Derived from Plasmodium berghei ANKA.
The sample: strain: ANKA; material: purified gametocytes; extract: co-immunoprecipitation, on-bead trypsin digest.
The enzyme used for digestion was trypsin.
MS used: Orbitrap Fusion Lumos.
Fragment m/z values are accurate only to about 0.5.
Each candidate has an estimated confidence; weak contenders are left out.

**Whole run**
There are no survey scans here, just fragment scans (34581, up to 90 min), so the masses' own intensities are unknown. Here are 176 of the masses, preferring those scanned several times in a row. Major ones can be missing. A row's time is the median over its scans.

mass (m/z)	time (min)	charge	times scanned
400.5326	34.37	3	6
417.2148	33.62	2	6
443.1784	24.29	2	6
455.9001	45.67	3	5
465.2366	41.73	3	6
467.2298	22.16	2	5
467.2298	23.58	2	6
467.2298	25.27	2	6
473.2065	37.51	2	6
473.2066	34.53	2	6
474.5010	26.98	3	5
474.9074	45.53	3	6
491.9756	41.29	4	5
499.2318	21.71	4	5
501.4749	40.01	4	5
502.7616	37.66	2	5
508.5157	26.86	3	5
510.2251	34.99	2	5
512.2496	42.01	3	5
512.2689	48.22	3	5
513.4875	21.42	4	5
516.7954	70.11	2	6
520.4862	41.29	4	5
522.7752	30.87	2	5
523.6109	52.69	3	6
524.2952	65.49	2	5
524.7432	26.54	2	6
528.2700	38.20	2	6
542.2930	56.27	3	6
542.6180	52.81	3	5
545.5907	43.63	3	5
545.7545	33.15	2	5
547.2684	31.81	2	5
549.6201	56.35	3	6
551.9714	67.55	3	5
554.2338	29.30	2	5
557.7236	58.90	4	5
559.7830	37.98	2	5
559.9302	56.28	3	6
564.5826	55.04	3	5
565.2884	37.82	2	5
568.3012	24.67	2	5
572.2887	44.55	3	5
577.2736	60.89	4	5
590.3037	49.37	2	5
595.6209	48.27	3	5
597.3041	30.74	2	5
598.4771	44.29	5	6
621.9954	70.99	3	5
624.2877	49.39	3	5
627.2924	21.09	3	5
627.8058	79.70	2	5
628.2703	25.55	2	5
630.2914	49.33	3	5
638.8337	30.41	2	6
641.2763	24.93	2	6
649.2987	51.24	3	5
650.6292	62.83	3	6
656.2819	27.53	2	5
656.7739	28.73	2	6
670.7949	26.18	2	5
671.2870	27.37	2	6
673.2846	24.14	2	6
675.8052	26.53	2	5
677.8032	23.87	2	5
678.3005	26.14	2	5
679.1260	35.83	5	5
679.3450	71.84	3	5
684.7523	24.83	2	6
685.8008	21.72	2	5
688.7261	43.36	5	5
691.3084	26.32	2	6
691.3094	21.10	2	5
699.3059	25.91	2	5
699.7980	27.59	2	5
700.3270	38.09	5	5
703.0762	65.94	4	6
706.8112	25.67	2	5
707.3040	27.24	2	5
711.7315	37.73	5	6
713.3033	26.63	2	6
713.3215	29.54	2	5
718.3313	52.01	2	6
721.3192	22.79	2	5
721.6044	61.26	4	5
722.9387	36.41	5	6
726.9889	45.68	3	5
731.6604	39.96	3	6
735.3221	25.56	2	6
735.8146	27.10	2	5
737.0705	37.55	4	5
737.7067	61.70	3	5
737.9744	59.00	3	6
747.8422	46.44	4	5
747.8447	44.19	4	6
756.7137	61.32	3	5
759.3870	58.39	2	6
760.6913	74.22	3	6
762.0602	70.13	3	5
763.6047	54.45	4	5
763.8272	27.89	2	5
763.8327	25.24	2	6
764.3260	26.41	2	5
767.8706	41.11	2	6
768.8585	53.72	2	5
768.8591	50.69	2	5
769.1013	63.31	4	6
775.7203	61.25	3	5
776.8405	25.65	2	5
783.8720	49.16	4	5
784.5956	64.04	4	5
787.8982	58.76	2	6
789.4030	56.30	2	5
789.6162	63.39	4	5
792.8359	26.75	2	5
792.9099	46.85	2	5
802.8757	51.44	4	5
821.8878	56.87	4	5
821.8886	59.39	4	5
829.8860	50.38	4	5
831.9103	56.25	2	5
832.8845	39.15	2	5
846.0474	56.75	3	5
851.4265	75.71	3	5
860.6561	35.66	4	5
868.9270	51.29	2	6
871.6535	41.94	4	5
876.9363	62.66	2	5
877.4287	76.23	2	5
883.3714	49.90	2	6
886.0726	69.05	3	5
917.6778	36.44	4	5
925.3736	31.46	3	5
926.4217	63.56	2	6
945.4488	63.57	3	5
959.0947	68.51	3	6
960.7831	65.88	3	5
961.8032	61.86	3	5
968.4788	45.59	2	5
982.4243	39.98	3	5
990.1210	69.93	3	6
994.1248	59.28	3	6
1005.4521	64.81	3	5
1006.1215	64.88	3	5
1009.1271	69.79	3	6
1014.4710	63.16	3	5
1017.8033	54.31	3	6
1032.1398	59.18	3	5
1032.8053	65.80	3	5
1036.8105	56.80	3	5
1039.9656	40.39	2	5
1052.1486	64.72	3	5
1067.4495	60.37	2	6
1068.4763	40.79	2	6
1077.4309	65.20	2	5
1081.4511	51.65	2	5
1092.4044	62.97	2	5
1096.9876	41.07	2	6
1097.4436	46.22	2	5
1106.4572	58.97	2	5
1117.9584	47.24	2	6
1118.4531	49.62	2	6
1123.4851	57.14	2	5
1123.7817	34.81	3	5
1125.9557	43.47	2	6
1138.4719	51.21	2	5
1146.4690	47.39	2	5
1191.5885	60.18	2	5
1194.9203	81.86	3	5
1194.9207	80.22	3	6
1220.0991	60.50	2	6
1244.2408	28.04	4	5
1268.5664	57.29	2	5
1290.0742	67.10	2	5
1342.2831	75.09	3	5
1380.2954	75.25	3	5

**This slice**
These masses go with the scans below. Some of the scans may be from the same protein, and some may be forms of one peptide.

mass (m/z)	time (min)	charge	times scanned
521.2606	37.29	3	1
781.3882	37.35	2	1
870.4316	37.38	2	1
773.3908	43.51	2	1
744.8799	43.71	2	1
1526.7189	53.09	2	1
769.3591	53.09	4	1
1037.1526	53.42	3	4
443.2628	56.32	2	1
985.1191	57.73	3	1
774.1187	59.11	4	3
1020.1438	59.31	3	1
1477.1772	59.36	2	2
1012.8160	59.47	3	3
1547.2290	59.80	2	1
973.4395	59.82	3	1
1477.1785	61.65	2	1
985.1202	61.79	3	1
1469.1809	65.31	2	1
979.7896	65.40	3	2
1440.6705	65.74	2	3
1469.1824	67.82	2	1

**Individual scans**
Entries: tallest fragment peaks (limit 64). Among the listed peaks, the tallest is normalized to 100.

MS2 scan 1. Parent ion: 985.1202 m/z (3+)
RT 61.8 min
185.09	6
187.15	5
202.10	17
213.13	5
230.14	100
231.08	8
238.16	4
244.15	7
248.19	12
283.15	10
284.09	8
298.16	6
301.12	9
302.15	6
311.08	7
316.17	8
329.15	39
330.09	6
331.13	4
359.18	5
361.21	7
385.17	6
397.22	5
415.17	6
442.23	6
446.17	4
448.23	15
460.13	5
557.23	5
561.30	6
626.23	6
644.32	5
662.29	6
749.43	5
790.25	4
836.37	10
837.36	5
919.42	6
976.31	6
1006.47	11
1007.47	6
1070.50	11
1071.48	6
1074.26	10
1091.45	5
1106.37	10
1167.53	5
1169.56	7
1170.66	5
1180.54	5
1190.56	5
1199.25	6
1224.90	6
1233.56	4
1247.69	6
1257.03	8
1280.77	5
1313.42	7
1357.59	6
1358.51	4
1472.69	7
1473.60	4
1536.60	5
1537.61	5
Ion assignments:
248.19  y2
361.21  y3
448.23  y4
561.30  y5
662.29  y6
749.43  y7
836.37  y8
1070.50  y10
1233.56  y11
1536.60  y14
1106.37  y20^2+
1199.25  y22^2+
230.14  b2
329.15  b3
442.23  b4
557.23  b5
311.08  b3-H2O
626.23  b6-H2O
202.10  a2
301.12  a3
837.36  y8 iso1
1071.48  y10 iso1
1537.61  y14 iso1
Leading candidate: [Carbamidomethyl]-DGVLDSVTDQDSKDSTYSM[Oxidation]SSTLSLTK (0.65) / D[Carbamidomethyl]GVLDSVTDQDSKDSTYSM[Oxidation]SSTLSLTK (0.05) / another sequence or form (0.30)

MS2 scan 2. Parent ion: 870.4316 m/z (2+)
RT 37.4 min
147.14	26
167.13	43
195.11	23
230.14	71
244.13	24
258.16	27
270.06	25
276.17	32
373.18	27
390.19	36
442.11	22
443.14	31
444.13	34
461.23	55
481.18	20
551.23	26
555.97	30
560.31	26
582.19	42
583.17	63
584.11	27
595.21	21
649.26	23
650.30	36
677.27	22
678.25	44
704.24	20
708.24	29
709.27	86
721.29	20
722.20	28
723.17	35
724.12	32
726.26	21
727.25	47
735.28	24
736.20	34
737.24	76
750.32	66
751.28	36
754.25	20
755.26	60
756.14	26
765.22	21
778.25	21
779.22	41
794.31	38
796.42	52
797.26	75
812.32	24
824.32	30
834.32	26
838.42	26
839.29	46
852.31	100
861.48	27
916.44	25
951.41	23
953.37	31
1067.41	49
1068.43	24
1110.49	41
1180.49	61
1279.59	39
Ion assignments:
147.14  y1
276.17  y2
390.19  y3
461.23  y4
560.31  y5
916.44  y8
1110.49  y9
555.97  y9^2+
230.14  b2
824.32  b7
953.37  b8
1067.41  b9
1180.49  b10
1279.59  b11
258.16  y2-H2O
373.18  y3-NH3
861.48  parent-H2O^2+
1068.43  b9 iso1
Leading candidate: TQSEALH[Carbamidomethyl]ENIVANEK (0.70) / another sequence or form (0.30)
Source protein: LEM3/CDC50 family protein, putative (PBANKA_0915100, A0A509AJM3), if the peptide is right

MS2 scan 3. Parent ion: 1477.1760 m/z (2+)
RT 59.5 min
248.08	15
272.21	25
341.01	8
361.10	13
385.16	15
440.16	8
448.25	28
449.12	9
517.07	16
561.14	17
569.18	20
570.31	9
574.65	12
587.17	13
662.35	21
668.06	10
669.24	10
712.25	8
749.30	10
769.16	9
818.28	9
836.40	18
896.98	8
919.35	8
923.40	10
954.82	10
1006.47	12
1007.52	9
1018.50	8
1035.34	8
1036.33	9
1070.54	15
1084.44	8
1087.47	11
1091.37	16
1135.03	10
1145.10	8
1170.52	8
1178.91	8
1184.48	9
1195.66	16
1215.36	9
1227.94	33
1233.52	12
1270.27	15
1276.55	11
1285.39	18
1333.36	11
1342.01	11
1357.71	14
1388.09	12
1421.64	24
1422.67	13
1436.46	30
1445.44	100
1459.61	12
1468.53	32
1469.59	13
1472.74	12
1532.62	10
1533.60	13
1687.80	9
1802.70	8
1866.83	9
Ion assignments:
248.08  y2
361.10  y3
448.25  y4
662.35  y6
749.30  y7
836.40  y8
1070.54  y10
1233.52  y11
1421.64  y13
1866.83  y17
1227.94  y22^2+
272.21  b3
385.16  b4
587.17  b6
1087.47  b10
1532.62  b14
569.18  b6-H2O
1184.48  b11-H2O
1468.53  parent-H2O^2+
449.12  y4 iso1
570.31  b6-H2O iso1
1422.67  y13 iso1
Leading candidate: DGVLDSVTD[Carbamidomethyl]QDSKDSTYSM[Oxidation]SSTLSLTK (0.40) / DGVLDSVTDQDSKD[Carbamidomethyl]STYSM[Oxidation]SSTLSLTK (0.20) / DGVLDSVTDQDSK[Carbamidomethyl]DSTYSM[Oxidation]SSTLSLTK (0.05) / another sequence or form (0.35)

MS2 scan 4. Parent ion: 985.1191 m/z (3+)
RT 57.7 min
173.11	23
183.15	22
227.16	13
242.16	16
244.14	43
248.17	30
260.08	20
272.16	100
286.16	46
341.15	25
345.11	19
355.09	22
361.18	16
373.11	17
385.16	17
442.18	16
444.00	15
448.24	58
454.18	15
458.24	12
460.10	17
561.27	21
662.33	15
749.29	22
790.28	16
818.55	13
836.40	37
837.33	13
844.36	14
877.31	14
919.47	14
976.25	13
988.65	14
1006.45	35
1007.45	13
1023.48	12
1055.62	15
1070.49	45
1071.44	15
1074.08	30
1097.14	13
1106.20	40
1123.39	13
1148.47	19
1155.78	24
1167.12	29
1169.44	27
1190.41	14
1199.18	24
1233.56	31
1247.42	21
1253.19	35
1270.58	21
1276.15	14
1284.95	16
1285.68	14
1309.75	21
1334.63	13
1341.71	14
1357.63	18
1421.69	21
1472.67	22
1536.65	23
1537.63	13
Ion assignments:
248.17  y2
361.18  y3
448.24  y4
561.27  y5
662.33  y6
749.29  y7
836.40  y8
1070.49  y10
1233.56  y11
1334.63  y12
1421.69  y13
1536.65  y14
1055.62  y19^2+
1106.20  y20^2+
1155.78  y21^2+
1199.18  y22^2+
1284.95  y23^2+
1341.71  y24^2+
173.11  b2
272.16  b3
385.16  b4
844.36  b8
1253.19  b23^2+
1097.14  y20-H2O^2+
1276.15  y23-H2O^2+
244.14  a3
837.33  y8 iso1
1071.44  y10 iso1
1537.63  y14 iso1
Leading candidate: DGVLD[Carbamidomethyl]SVTDQDSKDSTYSM[Oxidation]SSTLSLTK (0.85) / another sequence or form (0.15)

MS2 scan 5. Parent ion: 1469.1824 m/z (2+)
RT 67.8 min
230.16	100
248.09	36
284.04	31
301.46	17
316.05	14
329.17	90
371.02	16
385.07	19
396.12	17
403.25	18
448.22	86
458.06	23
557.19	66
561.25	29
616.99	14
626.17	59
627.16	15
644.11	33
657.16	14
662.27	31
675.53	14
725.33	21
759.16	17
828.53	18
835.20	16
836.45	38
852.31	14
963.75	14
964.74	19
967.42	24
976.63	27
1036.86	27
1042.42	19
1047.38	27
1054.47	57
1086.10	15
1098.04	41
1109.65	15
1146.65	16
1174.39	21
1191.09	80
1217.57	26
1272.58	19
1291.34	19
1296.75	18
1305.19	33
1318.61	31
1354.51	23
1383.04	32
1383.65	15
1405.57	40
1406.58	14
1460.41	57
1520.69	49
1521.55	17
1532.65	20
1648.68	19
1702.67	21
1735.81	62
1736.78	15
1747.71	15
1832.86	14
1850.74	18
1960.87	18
Against scan 4, this peptide measures about 15.99 Da lighter. Shared peaks include that scan's y2, y4, y5, y6 and y8. Moved by the same mass: that scan's y10 to 1054.47, y11 to 1217.57, y12 to 1318.61, y13 to 1405.57, y14 to 1520.69.
Ion assignments:
248.09  y2
448.22  y4
561.25  y5
662.27  y6
836.45  y8
967.42  y9
1054.47  y10
1217.57  y11
1318.61  y12
1405.57  y13
1520.69  y14
1648.68  y15
1735.81  y16
1850.74  y17
1047.38  y19^2+
1098.04  y20^2+
1191.09  y22^2+
1305.19  y24^2+
1354.51  y25^2+
1383.04  y26^2+
230.16  b2
329.17  b3
557.19  b5
644.11  b6
1532.65  b14
1832.86  y17-H2O
1960.87  y18-H2O
626.17  b6-H2O
725.33  b7-H2O
1272.58  b12-NH3
1702.67  b16-H2O
1174.39  a11
1460.41  parent-H2O^2+
627.16  b6-H2O iso1
1406.58  y13 iso1
1521.55  y14 iso1
1736.78  y16 iso1
Leading candidate: [Carbamidomethyl]-DGVLDSVTDQDSKDSTYSMSSTLSLTK (0.60) / D[Carbamidomethyl]GVLDSVTDQDSKDSTYSMSSTLSLTK (0.25)

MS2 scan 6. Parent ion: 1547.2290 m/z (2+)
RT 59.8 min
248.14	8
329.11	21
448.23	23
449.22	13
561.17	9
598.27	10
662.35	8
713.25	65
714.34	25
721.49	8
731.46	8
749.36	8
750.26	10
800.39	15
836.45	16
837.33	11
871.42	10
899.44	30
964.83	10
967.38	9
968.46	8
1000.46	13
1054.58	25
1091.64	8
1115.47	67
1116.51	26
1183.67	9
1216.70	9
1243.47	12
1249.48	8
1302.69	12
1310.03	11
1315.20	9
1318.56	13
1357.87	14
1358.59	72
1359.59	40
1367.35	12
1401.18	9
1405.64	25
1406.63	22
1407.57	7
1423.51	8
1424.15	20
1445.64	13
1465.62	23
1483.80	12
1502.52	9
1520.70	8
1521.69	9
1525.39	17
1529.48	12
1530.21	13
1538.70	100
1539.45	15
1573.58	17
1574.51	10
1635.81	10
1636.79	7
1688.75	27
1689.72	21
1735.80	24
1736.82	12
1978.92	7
Ion assignments:
248.14  y2
448.23  y4
662.35  y6
749.36  y7
836.45  y8
967.38  y9
1054.58  y10
1318.56  y12
1405.64  y13
1520.70  y14
1735.80  y16
1978.92  y18
329.11  b2
598.27  b5
713.25  b6
800.39  b7
899.44  b8
1000.46  b9
1115.47  b10
1243.47  b11
1358.59  b12
1445.64  b13
1573.58  b14
1688.75  b15
1216.70  b22^2+
1423.51  b26^2+
731.46  y7-H2O
871.42  a8
714.34  b6 iso1
837.33  y8 iso1
1116.51  b10 iso1
1359.59  b12 iso1
1406.63  y13 iso1
1574.51  b14 iso1
1689.72  b15 iso1
1736.82  y16 iso1
Leading candidate: [Carbamidomethyl]-RDGVLDSVTDQDSKDSTYSMSSTLSLTK (0.40) / RD[Carbamidomethyl]GVLDSVTDQDSKDSTYSMSSTLSLTK (0.25) / another sequence or form (0.35)

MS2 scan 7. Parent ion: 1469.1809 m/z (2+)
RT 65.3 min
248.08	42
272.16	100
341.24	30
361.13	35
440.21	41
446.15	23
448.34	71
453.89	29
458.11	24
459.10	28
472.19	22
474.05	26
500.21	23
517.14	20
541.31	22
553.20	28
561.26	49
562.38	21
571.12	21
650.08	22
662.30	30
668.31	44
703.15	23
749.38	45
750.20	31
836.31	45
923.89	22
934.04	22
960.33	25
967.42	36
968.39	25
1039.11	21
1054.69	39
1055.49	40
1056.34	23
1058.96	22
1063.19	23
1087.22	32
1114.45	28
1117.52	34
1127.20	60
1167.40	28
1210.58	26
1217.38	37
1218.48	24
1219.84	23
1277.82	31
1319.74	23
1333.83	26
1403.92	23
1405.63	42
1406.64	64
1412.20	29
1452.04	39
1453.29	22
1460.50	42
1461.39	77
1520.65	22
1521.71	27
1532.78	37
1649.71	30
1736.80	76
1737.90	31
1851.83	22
Ion assignments:
248.08  y2
361.13  y3
448.34  y4
561.26  y5
662.30  y6
749.38  y7
836.31  y8
967.42  y9
1054.69  y10
1217.38  y11
1405.63  y13
703.15  y13^2+
1520.65  y14
1219.84  y22^2+
1333.83  y24^2+
272.16  b3
500.21  b5
1087.22  b10
1532.78  b14
1210.58  y22-H2O^2+
668.31  b7-H2O
472.19  a5
1460.50  parent-H2O^2+
562.38  y5 iso1
968.39  y9 iso1
1218.48  y11 iso1
Leading candidate: DGVLDSVTD[Carbamidomethyl]QDSKDSTYSMSSTLSLTK (0.35) / DGVLDSVTDQD[Carbamidomethyl]SKDSTYSMSSTLSLTK (0.20) / DGVLDSVTDQDSK[Carbamidomethyl]DSTYSMSSTLSLTK (0.15) / another sequence or form (0.30)

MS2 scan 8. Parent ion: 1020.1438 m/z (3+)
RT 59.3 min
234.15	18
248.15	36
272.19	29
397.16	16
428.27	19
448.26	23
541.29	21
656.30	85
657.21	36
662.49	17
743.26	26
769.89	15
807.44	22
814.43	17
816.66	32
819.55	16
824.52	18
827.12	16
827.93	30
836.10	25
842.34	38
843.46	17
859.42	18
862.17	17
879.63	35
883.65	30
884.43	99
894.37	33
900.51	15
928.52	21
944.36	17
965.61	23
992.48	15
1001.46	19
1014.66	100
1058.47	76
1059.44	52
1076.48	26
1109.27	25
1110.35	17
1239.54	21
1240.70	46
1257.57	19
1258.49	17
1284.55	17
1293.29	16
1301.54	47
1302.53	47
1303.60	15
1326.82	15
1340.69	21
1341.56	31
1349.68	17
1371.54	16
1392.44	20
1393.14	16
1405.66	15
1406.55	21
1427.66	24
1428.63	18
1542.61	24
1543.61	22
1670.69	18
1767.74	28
Ion assignments: none made
Leading candidate: no reliable match

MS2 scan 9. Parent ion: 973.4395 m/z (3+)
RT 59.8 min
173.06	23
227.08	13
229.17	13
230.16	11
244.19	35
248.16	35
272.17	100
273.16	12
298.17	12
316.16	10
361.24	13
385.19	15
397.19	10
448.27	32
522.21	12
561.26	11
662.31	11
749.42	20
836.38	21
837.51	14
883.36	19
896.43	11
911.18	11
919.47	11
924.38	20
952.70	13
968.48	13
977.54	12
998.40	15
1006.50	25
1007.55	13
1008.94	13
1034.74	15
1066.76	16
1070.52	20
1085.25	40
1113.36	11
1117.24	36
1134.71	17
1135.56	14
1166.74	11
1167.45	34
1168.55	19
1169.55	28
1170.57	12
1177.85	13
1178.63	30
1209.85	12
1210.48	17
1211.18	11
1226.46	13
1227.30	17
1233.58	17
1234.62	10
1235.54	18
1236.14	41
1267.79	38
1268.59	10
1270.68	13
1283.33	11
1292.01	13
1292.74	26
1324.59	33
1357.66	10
Relative to scan 4, this peptide measures about 35.04 Da lighter. Shared peaks include that scan's y3, y4, y5, y6, y7, y8, y10 and y11. Shifted by that mass, divided by the ion's charge: that scan's b23^2+ to 1236.14, y23^2+ to 1267.79, y24^2+ to 1324.59.
Ion assignments:
248.16  y2
361.24  y3
448.27  y4
561.26  y5
662.31  y6
749.42  y7
836.38  y8
1070.52  y10
1233.58  y11
998.40  y18^2+
1066.76  y19^2+
1117.24  y20^2+
1166.74  y21^2+
1267.79  y23^2+
1324.59  y24^2+
883.36  y24^3+
173.06  b2
272.17  b3
385.19  b4
924.38  b9
1167.45  b11
968.48  b18^2+
1085.25  b20^2+
1236.14  b23^2+
1270.68  b24-H2O^2+
244.19  a3
896.43  a9
1226.46  a12
837.51  y8 iso1
1168.55  b11 iso1
1234.62  y11 iso1
Leading candidate: DGVLDSVTDQDSKDSTYSM[Oxidation]SSTLSLTK, carrying a sodium ion in place of a proton (+21.982 Da) at an undetermined site (0.90)

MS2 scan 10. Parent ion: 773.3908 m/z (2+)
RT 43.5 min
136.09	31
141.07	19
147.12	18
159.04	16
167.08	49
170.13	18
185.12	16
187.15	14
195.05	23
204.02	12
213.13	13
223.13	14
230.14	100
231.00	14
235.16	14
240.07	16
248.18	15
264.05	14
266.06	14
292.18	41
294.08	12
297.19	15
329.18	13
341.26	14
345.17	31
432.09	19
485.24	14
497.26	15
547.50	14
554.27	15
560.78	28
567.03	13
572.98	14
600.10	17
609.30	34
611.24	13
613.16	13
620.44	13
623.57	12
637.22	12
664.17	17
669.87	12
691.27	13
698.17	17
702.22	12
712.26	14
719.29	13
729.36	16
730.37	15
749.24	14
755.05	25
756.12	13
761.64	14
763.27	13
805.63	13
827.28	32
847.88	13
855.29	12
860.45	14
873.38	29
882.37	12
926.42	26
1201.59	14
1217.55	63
Ion assignments:
147.12  y1
248.18  y2
345.17  y3
432.09  y4
664.17  y6
827.28  y7
926.42  y8
560.78  y9^2+
1217.55  y10
609.30  y10^2+
230.14  b2
329.18  b3
620.44  b5
719.29  b6
882.37  b7
1201.59  b10
213.13  b2-NH3
702.22  b6-NH3
136.09  immonium Y
Leading candidate: TQVPH[Carbamidomethyl]VYTMSPTK (0.85) / another sequence or form (0.15)

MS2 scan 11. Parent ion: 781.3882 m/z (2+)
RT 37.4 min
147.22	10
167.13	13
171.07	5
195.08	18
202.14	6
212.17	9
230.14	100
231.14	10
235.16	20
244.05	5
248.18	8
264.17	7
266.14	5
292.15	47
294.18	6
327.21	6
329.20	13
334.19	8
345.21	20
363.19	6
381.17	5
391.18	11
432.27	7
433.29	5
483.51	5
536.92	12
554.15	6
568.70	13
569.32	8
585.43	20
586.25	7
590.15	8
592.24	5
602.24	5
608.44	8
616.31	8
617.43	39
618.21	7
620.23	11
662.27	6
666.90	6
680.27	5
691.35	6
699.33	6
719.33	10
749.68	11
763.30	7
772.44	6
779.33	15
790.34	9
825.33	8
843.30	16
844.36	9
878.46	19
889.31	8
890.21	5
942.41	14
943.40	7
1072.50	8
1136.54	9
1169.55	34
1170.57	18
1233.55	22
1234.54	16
Compared with scan 10, the neutral mass is about 15.99 Da heavier. The peaks in common include that scan's b2, b3, b5, b6, y1, y2, y3 and y4. Moved by the same mass, divided by the ion's charge: scan 10's y6 to 680.27, y7 to 843.30, y8 to 942.41, y9^2+ to 568.70, y10 to 1233.55.
Ion assignments:
147.22  y1
248.18  y2
345.21  y3
432.27  y4
680.27  y6
843.30  y7
942.41  y8
1136.54  y9
568.70  y9^2+
1233.55  y10
617.43  y10^2+
666.90  y11^2+
230.14  b2
329.20  b3
620.23  b5
719.33  b6
327.21  y3-H2O
662.27  y6-H2O
825.33  y7-H2O
608.44  y10-H2O^2+
212.17  b2-H2O
602.24  b5-H2O
202.14  a2
592.24  a5
691.35  a6
772.44  parent-H2O^2+
844.36  y7 iso1
943.40  y8 iso1
1234.54  y10 iso1
Leading candidate: TQVPH[Carbamidomethyl]VYTM[Oxidation]SPTK (0.90)

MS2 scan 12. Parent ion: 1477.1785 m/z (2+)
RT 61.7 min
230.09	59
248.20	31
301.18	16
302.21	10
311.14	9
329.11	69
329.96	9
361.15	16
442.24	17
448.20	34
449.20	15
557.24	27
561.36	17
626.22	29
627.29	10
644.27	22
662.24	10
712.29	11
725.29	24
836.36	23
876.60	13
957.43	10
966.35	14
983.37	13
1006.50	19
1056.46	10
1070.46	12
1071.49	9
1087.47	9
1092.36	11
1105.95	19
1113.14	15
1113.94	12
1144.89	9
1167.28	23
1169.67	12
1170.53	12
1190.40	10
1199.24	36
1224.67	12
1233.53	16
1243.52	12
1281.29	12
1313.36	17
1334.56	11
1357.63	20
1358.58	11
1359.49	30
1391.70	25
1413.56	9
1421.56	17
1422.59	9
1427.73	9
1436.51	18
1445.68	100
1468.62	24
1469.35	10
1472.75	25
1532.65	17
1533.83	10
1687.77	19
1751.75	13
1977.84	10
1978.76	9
The same neutral mass as scan 4, in a different charge state, but 4 min later. A modification may sit on another residue here, which would move the fragments between the two sites. The peaks in common include that scan's y4, y5, y8, y11, y12, y13, y20^2+ and y22^2+.
Ion assignments:
248.20  y2
361.15  y3
448.20  y4
561.36  y5
836.36  y8
983.37  y9
1233.53  y11
1334.56  y12
1421.56  y13
1751.75  y16
876.60  y16^2+
1105.95  y20^2+
1199.24  y22^2+
1313.36  y24^2+
230.09  b2
329.11  b3
442.24  b4
557.24  b5
644.27  b6
1087.47  b10
1532.65  b14
1977.84  y18-NH3
311.14  b3-H2O
626.22  b6-H2O
725.29  b7-H2O
301.18  a3
1070.46  b10-NH3 or y10
627.29  b6-H2O iso1
1422.59  y13 iso1
1533.83  b14 iso1
1978.76  y18-NH3 iso1
Leading candidate: [Carbamidomethyl]-DGVLDSVTDQDSKDSTYSM[Oxidation]SSTLSLTK (0.65) / D[Carbamidomethyl]GVLDSVTDQDSKDSTYSM[Oxidation]SSTLSLTK (0.10) / another sequence or form (0.25)

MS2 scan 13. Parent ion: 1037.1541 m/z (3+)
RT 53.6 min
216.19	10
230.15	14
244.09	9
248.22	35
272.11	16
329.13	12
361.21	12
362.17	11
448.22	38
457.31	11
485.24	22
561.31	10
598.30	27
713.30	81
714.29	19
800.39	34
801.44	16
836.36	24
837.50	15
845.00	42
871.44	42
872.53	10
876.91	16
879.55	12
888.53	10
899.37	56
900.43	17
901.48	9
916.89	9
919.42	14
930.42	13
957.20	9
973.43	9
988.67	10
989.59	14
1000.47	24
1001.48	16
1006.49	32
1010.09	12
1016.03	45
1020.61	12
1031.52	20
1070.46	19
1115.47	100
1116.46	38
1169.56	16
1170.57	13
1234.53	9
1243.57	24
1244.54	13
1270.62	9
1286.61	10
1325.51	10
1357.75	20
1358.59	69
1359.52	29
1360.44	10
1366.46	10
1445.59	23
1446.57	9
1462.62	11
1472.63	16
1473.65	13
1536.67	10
Ion assignments:
248.22  y2
361.21  y3
448.22  y4
561.31  y5
836.36  y8
1070.46  y10
1536.67  y14
876.91  y16^2+
329.13  b2
485.24  b4
598.30  b5
713.30  b6
800.39  b7
899.37  b8
1000.47  b9
1115.47  b10
1243.57  b11
1358.59  b12
1445.59  b13
845.00  b15^2+
888.53  b16^2+
1020.61  b18^2+
230.15  y2-H2O
879.55  b16-H2O^2+
871.44  a8
930.42  b17-NH3^2+ or b17-H2O^2+
714.29  b6 iso1
801.44  b7 iso1
837.50  y8 iso1
900.43  b8 iso1
1001.48  b9 iso1
1116.46  b10 iso1
1244.54  b11 iso1
1359.52  b12 iso1
1446.57  b13 iso1
Leading candidate: RD[Carbamidomethyl]GVLDSVTDQDSKDSTYSM[Oxidation]SSTLSLTK (0.40) / [Carbamidomethyl]-RDGVLDSVTDQDSKDSTYSM[Oxidation]SSTLSLTK (0.25) / another sequence or form (0.35)

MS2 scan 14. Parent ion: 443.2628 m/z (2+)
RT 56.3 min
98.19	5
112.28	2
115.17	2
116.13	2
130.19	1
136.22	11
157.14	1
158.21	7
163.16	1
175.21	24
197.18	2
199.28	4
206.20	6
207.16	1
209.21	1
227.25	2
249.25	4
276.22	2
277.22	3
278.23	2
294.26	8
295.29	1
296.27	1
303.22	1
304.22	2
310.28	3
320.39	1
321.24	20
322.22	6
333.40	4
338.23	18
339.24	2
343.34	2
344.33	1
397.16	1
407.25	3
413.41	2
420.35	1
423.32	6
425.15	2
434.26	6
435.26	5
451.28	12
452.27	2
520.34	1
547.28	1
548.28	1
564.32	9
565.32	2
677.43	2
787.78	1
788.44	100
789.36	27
Ion assignments:
175.21  y1
451.28  y3
158.21  y1-NH3
321.24  b3-NH3
310.28  a3
407.25  a4
338.23  y2 or b3
136.22  immonium Y
452.27  y3 iso1
Leading candidate: [Gln->pyro-Glu]-QIIPIYR (0.60) / another sequence or form (0.40)
Source protein: Uncharacterized protein (PBANKA_0613100, A0A509AHW0), if the peptide is right

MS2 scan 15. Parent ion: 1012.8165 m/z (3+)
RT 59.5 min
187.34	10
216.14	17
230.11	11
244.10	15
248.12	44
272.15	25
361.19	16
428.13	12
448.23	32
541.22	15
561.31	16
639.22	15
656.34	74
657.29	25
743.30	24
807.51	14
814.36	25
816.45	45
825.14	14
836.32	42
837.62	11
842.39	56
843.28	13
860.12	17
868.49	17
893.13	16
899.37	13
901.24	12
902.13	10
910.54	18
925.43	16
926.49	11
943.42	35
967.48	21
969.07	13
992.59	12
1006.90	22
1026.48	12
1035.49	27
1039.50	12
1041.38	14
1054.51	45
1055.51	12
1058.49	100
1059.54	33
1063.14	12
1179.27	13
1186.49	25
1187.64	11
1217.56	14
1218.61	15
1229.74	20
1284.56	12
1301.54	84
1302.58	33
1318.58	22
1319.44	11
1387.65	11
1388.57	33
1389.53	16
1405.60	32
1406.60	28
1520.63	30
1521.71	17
Compared with scan 4, this peptide measures about 83.09 Da heavier. Shared peaks include that scan's y2, y3, y4, y5 and y8.
Ion assignments:
248.12  y2
361.19  y3
448.23  y4
561.31  y5
836.32  y8
967.48  y9
1054.51  y10
1217.56  y11
1318.58  y12
1405.60  y13
1520.63  y14
825.14  y15^2+
868.49  y16^2+
272.15  b2
428.13  b4
541.22  b5
656.34  b6
743.30  b7
842.39  b8
943.42  b9
1058.49  b10
1186.49  b11
1301.54  b12
1388.57  b13
816.45  b15^2+
860.12  b16^2+
910.54  b17^2+
1035.49  b19^2+
230.11  y2-H2O
1387.65  y13-H2O
639.22  b6-NH3
925.43  b9-H2O
1041.38  b10-NH3
1284.56  b12-NH3
807.51  b15-H2O^2+
1026.48  b19-H2O^2+
244.10  a2
814.36  a8
1006.90  parent-H2O^3+
657.29  b6 iso1
843.28  b8 iso1
926.49  b9-H2O iso1
1055.51  y10 iso1
1059.54  b10 iso1
1187.64  b11 iso1
1302.58  b12 iso1
1319.44  y12 iso1
1389.53  b13 iso1
1406.60  y13 iso1
1521.71  y14 iso1
Leading candidate: RDGVLDSVTDQDSKDSTYSMSSTLSLTK (0.99)

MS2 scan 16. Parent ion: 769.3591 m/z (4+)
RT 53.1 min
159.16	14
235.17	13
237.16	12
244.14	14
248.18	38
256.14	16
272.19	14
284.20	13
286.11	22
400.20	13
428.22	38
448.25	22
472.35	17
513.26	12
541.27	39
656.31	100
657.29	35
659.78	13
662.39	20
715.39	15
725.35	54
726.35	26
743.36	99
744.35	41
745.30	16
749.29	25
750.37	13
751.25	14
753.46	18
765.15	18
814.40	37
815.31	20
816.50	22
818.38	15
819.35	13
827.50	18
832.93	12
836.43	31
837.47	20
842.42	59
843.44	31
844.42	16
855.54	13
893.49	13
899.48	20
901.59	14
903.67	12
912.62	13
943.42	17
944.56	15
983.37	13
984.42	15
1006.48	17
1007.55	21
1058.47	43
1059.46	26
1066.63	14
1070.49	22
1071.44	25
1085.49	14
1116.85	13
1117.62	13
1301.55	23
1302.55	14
Ion assignments: none made
Leading candidate: unknown

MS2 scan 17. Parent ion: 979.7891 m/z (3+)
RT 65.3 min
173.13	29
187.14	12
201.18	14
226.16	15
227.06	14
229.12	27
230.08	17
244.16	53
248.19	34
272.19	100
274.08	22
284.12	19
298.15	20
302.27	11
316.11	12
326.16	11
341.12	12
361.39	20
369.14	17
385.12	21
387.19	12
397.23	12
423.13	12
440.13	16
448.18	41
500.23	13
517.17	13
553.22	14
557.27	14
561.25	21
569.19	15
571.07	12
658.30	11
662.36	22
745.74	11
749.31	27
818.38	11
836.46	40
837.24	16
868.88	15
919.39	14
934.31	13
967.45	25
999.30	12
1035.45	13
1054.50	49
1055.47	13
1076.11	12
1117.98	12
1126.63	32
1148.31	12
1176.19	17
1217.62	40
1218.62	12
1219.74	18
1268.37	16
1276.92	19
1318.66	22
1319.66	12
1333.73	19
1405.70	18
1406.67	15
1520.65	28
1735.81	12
Ion assignments:
248.19  y2
448.18  y4
561.25  y5
662.36  y6
749.31  y7
836.46  y8
967.45  y9
1054.50  y10
1217.62  y11
1318.66  y12
1405.70  y13
1520.65  y14
1735.81  y16
868.88  y16^2+
1076.11  y19^2+
1126.63  y20^2+
1176.19  y21^2+
1219.74  y22^2+
1276.92  y23^2+
1333.73  y24^2+
173.13  b2
272.19  b3
385.12  b4
500.23  b5
818.38  y8-H2O
569.19  b6-H2O
244.16  a3
658.30  a7
1055.47  y10 iso1
1218.62  y11 iso1
1319.66  y12 iso1
1406.67  y13 iso1
Leading candidate: DGVLDSVTDQD[Carbamidomethyl]SKDSTYSMSSTLSLTK (0.30) / DGVLDSVTD[Carbamidomethyl]QDSKDSTYSMSSTLSLTK (0.30) / DGVLDSVTDQDSK[Carbamidomethyl]DSTYSMSSTLSLTK (0.10) / another sequence or form (0.30)

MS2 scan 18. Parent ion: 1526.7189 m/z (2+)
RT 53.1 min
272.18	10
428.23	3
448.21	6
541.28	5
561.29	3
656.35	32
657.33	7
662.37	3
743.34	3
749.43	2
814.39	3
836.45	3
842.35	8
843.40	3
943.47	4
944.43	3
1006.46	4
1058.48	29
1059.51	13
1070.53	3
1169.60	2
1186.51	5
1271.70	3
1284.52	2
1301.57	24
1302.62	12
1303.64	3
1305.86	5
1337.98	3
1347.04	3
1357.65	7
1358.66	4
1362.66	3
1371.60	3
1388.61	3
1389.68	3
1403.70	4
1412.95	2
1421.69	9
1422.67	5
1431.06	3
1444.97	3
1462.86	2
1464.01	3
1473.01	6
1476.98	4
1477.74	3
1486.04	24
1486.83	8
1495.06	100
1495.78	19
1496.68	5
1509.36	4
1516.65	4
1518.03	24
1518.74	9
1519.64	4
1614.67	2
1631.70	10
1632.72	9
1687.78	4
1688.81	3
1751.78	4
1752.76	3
Relative to scan 15, this peptide measures about 16.00 Da heavier. The peaks in common include scan 15's b9, b10, b11, b12, b13, y4, y5 and y8. Shifted by that mass: that scan's y10 to 1070.53, y13 to 1421.69.
Ion assignments:
448.21  y4
561.29  y5
662.37  y6
749.43  y7
836.45  y8
1070.53  y10
1421.69  y13
1751.78  y16
1362.66  y25^2+
272.18  b2
428.23  b4
541.28  b5
656.35  b6
743.34  b7
842.35  b8
943.47  b9
1058.48  b10
1186.51  b11
1301.57  b12
1388.61  b13
1516.65  b14
1631.70  b15
1403.70  y13-H2O
1169.60  b11-NH3
1284.52  b12-NH3
1371.60  b13-NH3
1614.67  b15-NH3
814.39  a8
1518.03  parent-H2O^2+
657.33  b6 iso1
843.40  b8 iso1
944.43  b9 iso1
1059.51  b10 iso1
1302.62  b12 iso1
1389.68  b13 iso1
1422.67  y13 iso1
1632.72  b15 iso1
1752.76  y16 iso1
Leading candidate: RDGVLDSVTDQDSKDSTYSM[Oxidation]SSTLSLTK (0.99)

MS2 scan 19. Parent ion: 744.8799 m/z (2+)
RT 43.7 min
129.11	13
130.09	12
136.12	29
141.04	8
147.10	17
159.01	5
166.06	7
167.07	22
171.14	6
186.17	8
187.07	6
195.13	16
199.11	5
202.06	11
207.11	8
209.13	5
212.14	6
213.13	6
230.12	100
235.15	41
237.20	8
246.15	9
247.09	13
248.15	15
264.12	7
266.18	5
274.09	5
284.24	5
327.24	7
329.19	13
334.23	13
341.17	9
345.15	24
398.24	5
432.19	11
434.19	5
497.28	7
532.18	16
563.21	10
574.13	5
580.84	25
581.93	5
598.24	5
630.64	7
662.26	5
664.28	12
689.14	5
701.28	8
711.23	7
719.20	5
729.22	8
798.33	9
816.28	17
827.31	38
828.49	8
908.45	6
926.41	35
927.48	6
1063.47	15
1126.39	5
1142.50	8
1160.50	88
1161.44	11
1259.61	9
Against scan 10, this peptide measures about 57.02 Da lighter. Shared peaks include scan 10's b3, y1, y2, y3, y4, y6, y7 and y8. Moved by the same mass, divided by the ion's charge: that scan's b6 to 662.26, y9^2+ to 532.18, y10 to 1160.50, y10^2+ to 580.84.
Ion assignments:
147.10  y1
248.15  y2
345.15  y3
432.19  y4
664.28  y6
827.31  y7
926.41  y8
1063.47  y9
532.18  y9^2+
1160.50  y10
580.84  y10^2+
1259.61  y11
230.12  b2
329.19  b3
662.26  b6
129.11  y1-H2O
327.24  y3-H2O
1142.50  y10-H2O
212.14  b2-H2O
213.13  b2-NH3
1126.39  b10-H2O
202.06  a2
398.24  a4
563.21  y5 or b5
136.12  immonium Y
828.49  y7 iso1
927.48  y8 iso1
1161.44  y10 iso1
Leading candidate: TQVPHVYTMSPTK (0.99)

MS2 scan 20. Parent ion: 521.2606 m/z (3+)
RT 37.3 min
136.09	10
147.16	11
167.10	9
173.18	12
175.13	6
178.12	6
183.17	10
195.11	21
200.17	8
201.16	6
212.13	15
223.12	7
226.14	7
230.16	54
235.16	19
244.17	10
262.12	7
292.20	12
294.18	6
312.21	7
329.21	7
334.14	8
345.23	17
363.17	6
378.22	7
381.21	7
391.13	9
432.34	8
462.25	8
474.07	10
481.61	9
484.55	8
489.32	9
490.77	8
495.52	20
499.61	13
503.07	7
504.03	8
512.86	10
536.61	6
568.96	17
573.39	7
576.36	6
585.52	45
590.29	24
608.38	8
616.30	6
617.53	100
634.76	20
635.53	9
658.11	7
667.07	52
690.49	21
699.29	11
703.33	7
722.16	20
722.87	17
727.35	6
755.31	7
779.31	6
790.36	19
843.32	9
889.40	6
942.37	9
The same neutral mass as scan 11, at another charge and at about the same time. Shared peaks include that scan's y1, y3, y4, y7, y8, y9^2+, y10^2+ and y11^2+.
Ion assignments:
147.16  y1
345.23  y3
173.18  y3^2+
432.34  y4
843.32  y7
942.37  y8
568.96  y9^2+
617.53  y10^2+
667.07  y11^2+
230.16  b2
329.21  b3
212.13  b2-H2O
312.21  b3-NH3
136.09  immonium Y
Leading candidate: TQVPH[Carbamidomethyl]VYTM[Oxidation]SPTK (0.90)

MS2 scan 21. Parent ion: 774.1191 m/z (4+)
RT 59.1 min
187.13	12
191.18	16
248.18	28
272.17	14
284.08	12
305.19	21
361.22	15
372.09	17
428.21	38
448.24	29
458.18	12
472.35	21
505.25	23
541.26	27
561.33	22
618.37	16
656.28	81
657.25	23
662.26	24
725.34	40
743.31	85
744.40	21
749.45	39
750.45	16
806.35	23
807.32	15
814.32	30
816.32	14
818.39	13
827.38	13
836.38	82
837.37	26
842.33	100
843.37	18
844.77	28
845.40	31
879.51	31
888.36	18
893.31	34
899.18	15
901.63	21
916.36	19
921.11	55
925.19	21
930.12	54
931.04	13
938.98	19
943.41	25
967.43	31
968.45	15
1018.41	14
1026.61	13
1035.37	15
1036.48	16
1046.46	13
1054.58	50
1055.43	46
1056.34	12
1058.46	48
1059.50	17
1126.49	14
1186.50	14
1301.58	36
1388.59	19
Ion assignments:
248.18  y2
361.22  y3
448.24  y4
561.33  y5
662.26  y6
749.45  y7
836.38  y8
967.43  y9
1054.58  y10
1018.41  y18^2+
1126.49  y20^2+
272.17  b2
428.21  b4
541.26  b5
656.28  b6
743.31  b7
372.09  b7^2+
842.33  b8
943.41  b9
472.35  b9^2+
1058.46  b10
1186.50  b11
1301.58  b12
1388.59  b13
938.98  b17^2+
818.39  y8-H2O
1036.48  y10-H2O
725.34  b7-H2O
879.51  b16-H2O^2+
930.12  b17-H2O^2+
657.25  b6 iso1
744.40  b7 iso1
750.45  y7 iso1
837.37  y8 iso1
843.37  b8 iso1
968.45  y9 iso1
1059.50  b10 iso1
Leading candidate: RDGVLDSVTDQDSKD[Carbamidomethyl]STYSMSSTLSLTK (0.40) / RDGVLDSVTDQDSK[Carbamidomethyl]DSTYSMSSTLSLTK (0.30) / RDGVLDSVTDQD[Carbamidomethyl]SKDSTYSMSSTLSLTK (0.05) / another sequence or form (0.25)

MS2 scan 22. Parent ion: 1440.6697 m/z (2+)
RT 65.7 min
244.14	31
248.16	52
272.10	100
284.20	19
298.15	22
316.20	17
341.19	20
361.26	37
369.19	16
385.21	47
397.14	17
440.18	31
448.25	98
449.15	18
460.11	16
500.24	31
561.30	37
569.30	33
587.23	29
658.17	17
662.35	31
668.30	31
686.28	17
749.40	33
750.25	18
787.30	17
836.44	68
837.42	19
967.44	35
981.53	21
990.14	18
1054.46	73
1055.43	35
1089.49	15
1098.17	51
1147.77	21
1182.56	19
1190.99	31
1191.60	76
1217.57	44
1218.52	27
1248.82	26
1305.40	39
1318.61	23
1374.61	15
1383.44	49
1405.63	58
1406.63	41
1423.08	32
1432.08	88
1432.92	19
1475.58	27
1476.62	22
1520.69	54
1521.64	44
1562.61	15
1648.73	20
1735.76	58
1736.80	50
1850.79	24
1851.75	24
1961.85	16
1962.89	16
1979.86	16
Compared with scan 4, the neutral mass is about 73.01 Da lighter. The peaks in common include that scan's b4, y2, y3, y4, y5, y6, y7 and y8. Shifted by that mass, divided by the ion's charge: scan 4's y23^2+ to 1248.82, y24^2+ to 1305.40.
Ion assignments:
248.16  y2
361.26  y3
448.25  y4
561.30  y5
662.35  y6
749.40  y7
836.44  y8
967.44  y9
1054.46  y10
1217.57  y11
1318.61  y12
1405.63  y13
1520.69  y14
1648.73  y15
1735.76  y16
1850.79  y17
990.14  y18^2+
1098.17  y20^2+
1147.77  y21^2+
1190.99  y22^2+
1248.82  y23^2+
1305.40  y24^2+
1383.44  y26^2+
272.10  b3
385.21  b4
500.24  b5
587.23  b6
686.28  b7
787.30  b8
1475.58  b14
1562.61  b15
1961.85  y18-NH3
569.30  b6-H2O
668.30  b7-H2O
244.14  a3
658.17  a7
449.15  y4 iso1
750.25  y7 iso1
837.42  y8 iso1
1055.43  y10 iso1
1218.52  y11 iso1
1406.63  y13 iso1
1476.62  b14 iso1
1521.64  y14 iso1
1736.80  y16 iso1
1851.75  y17 iso1
1962.89  y18-NH3 iso1
Leading candidate: DGVLDSVTDQDSKDSTYSMSSTLSLTK (0.99)

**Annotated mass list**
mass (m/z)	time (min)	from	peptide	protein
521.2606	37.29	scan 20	TQVPH[Carbamidomethyl]VYTM[Oxidation]SPTK	-
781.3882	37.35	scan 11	TQVPH[Carbamidomethyl]VYTM[Oxidation]SPTK	-
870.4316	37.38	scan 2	TQSEALH[Carbamidomethyl]ENIVANEK (uncertain)	LEM3/CDC50 family protein, putative (A0A509AJM3), if the peptide is right
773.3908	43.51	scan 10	TQVPH[Carbamidomethyl]VYTMSPTK	-
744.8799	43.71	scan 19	TQVPHVYTMSPTK	-
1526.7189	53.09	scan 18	RDGVLDSVTDQDSKDSTYSM[Oxidation]SSTLSLTK	-
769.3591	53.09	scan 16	unknown	-
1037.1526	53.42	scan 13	RD[Carbamidomethyl]GVLDSVTDQDSKDSTYSM[Oxidation]SSTLSLTK (only a guess)	-
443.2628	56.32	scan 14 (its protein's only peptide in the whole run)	[Gln->pyro-Glu]-QIIPIYR (uncertain)	Uncharacterized protein (A0A509AHW0), if the peptide is right (rests on one peptide)
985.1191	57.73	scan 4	DGVLD[Carbamidomethyl]SVTDQDSKDSTYSM[Oxidation]SSTLSLTK	-
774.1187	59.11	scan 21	RDGVLDSVTDQDSKD[Carbamidomethyl]STYSMSSTLSLTK (only a guess)	-
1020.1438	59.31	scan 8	unknown	-
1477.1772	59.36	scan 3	DGVLDSVTD[Carbamidomethyl]QDSKDSTYSM[Oxidation]SSTLSLTK (only a guess)	-
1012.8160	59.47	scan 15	RDGVLDSVTDQDSKDSTYSMSSTLSLTK	-
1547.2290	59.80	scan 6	[Carbamidomethyl]-RDGVLDSVTDQDSKDSTYSMSSTLSLTK (only a guess)	-
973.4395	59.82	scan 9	DGVLDSVTDQDSKDSTYSM[Oxidation]SSTLSLTK and a sodium ion in place of a proton (+21.982 Da), position not fixed by the fragments	-
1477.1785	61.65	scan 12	[Carbamidomethyl]-DGVLDSVTDQDSKDSTYSM[Oxidation]SSTLSLTK (uncertain)	-
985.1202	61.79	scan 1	[Carbamidomethyl]-DGVLDSVTDQDSKDSTYSM[Oxidation]SSTLSLTK (uncertain)	-
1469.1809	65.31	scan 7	DGVLDSVTD[Carbamidomethyl]QDSKDSTYSMSSTLSLTK (only a guess)	-
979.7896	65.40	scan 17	DGVLDSVTDQD[Carbamidomethyl]SKDSTYSMSSTLSLTK (only a guess)	-
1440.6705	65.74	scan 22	DGVLDSVTDQDSKDSTYSMSSTLSLTK	-
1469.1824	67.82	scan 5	[Carbamidomethyl]-DGVLDSVTDQDSKDSTYSMSSTLSLTK (site uncertain)	-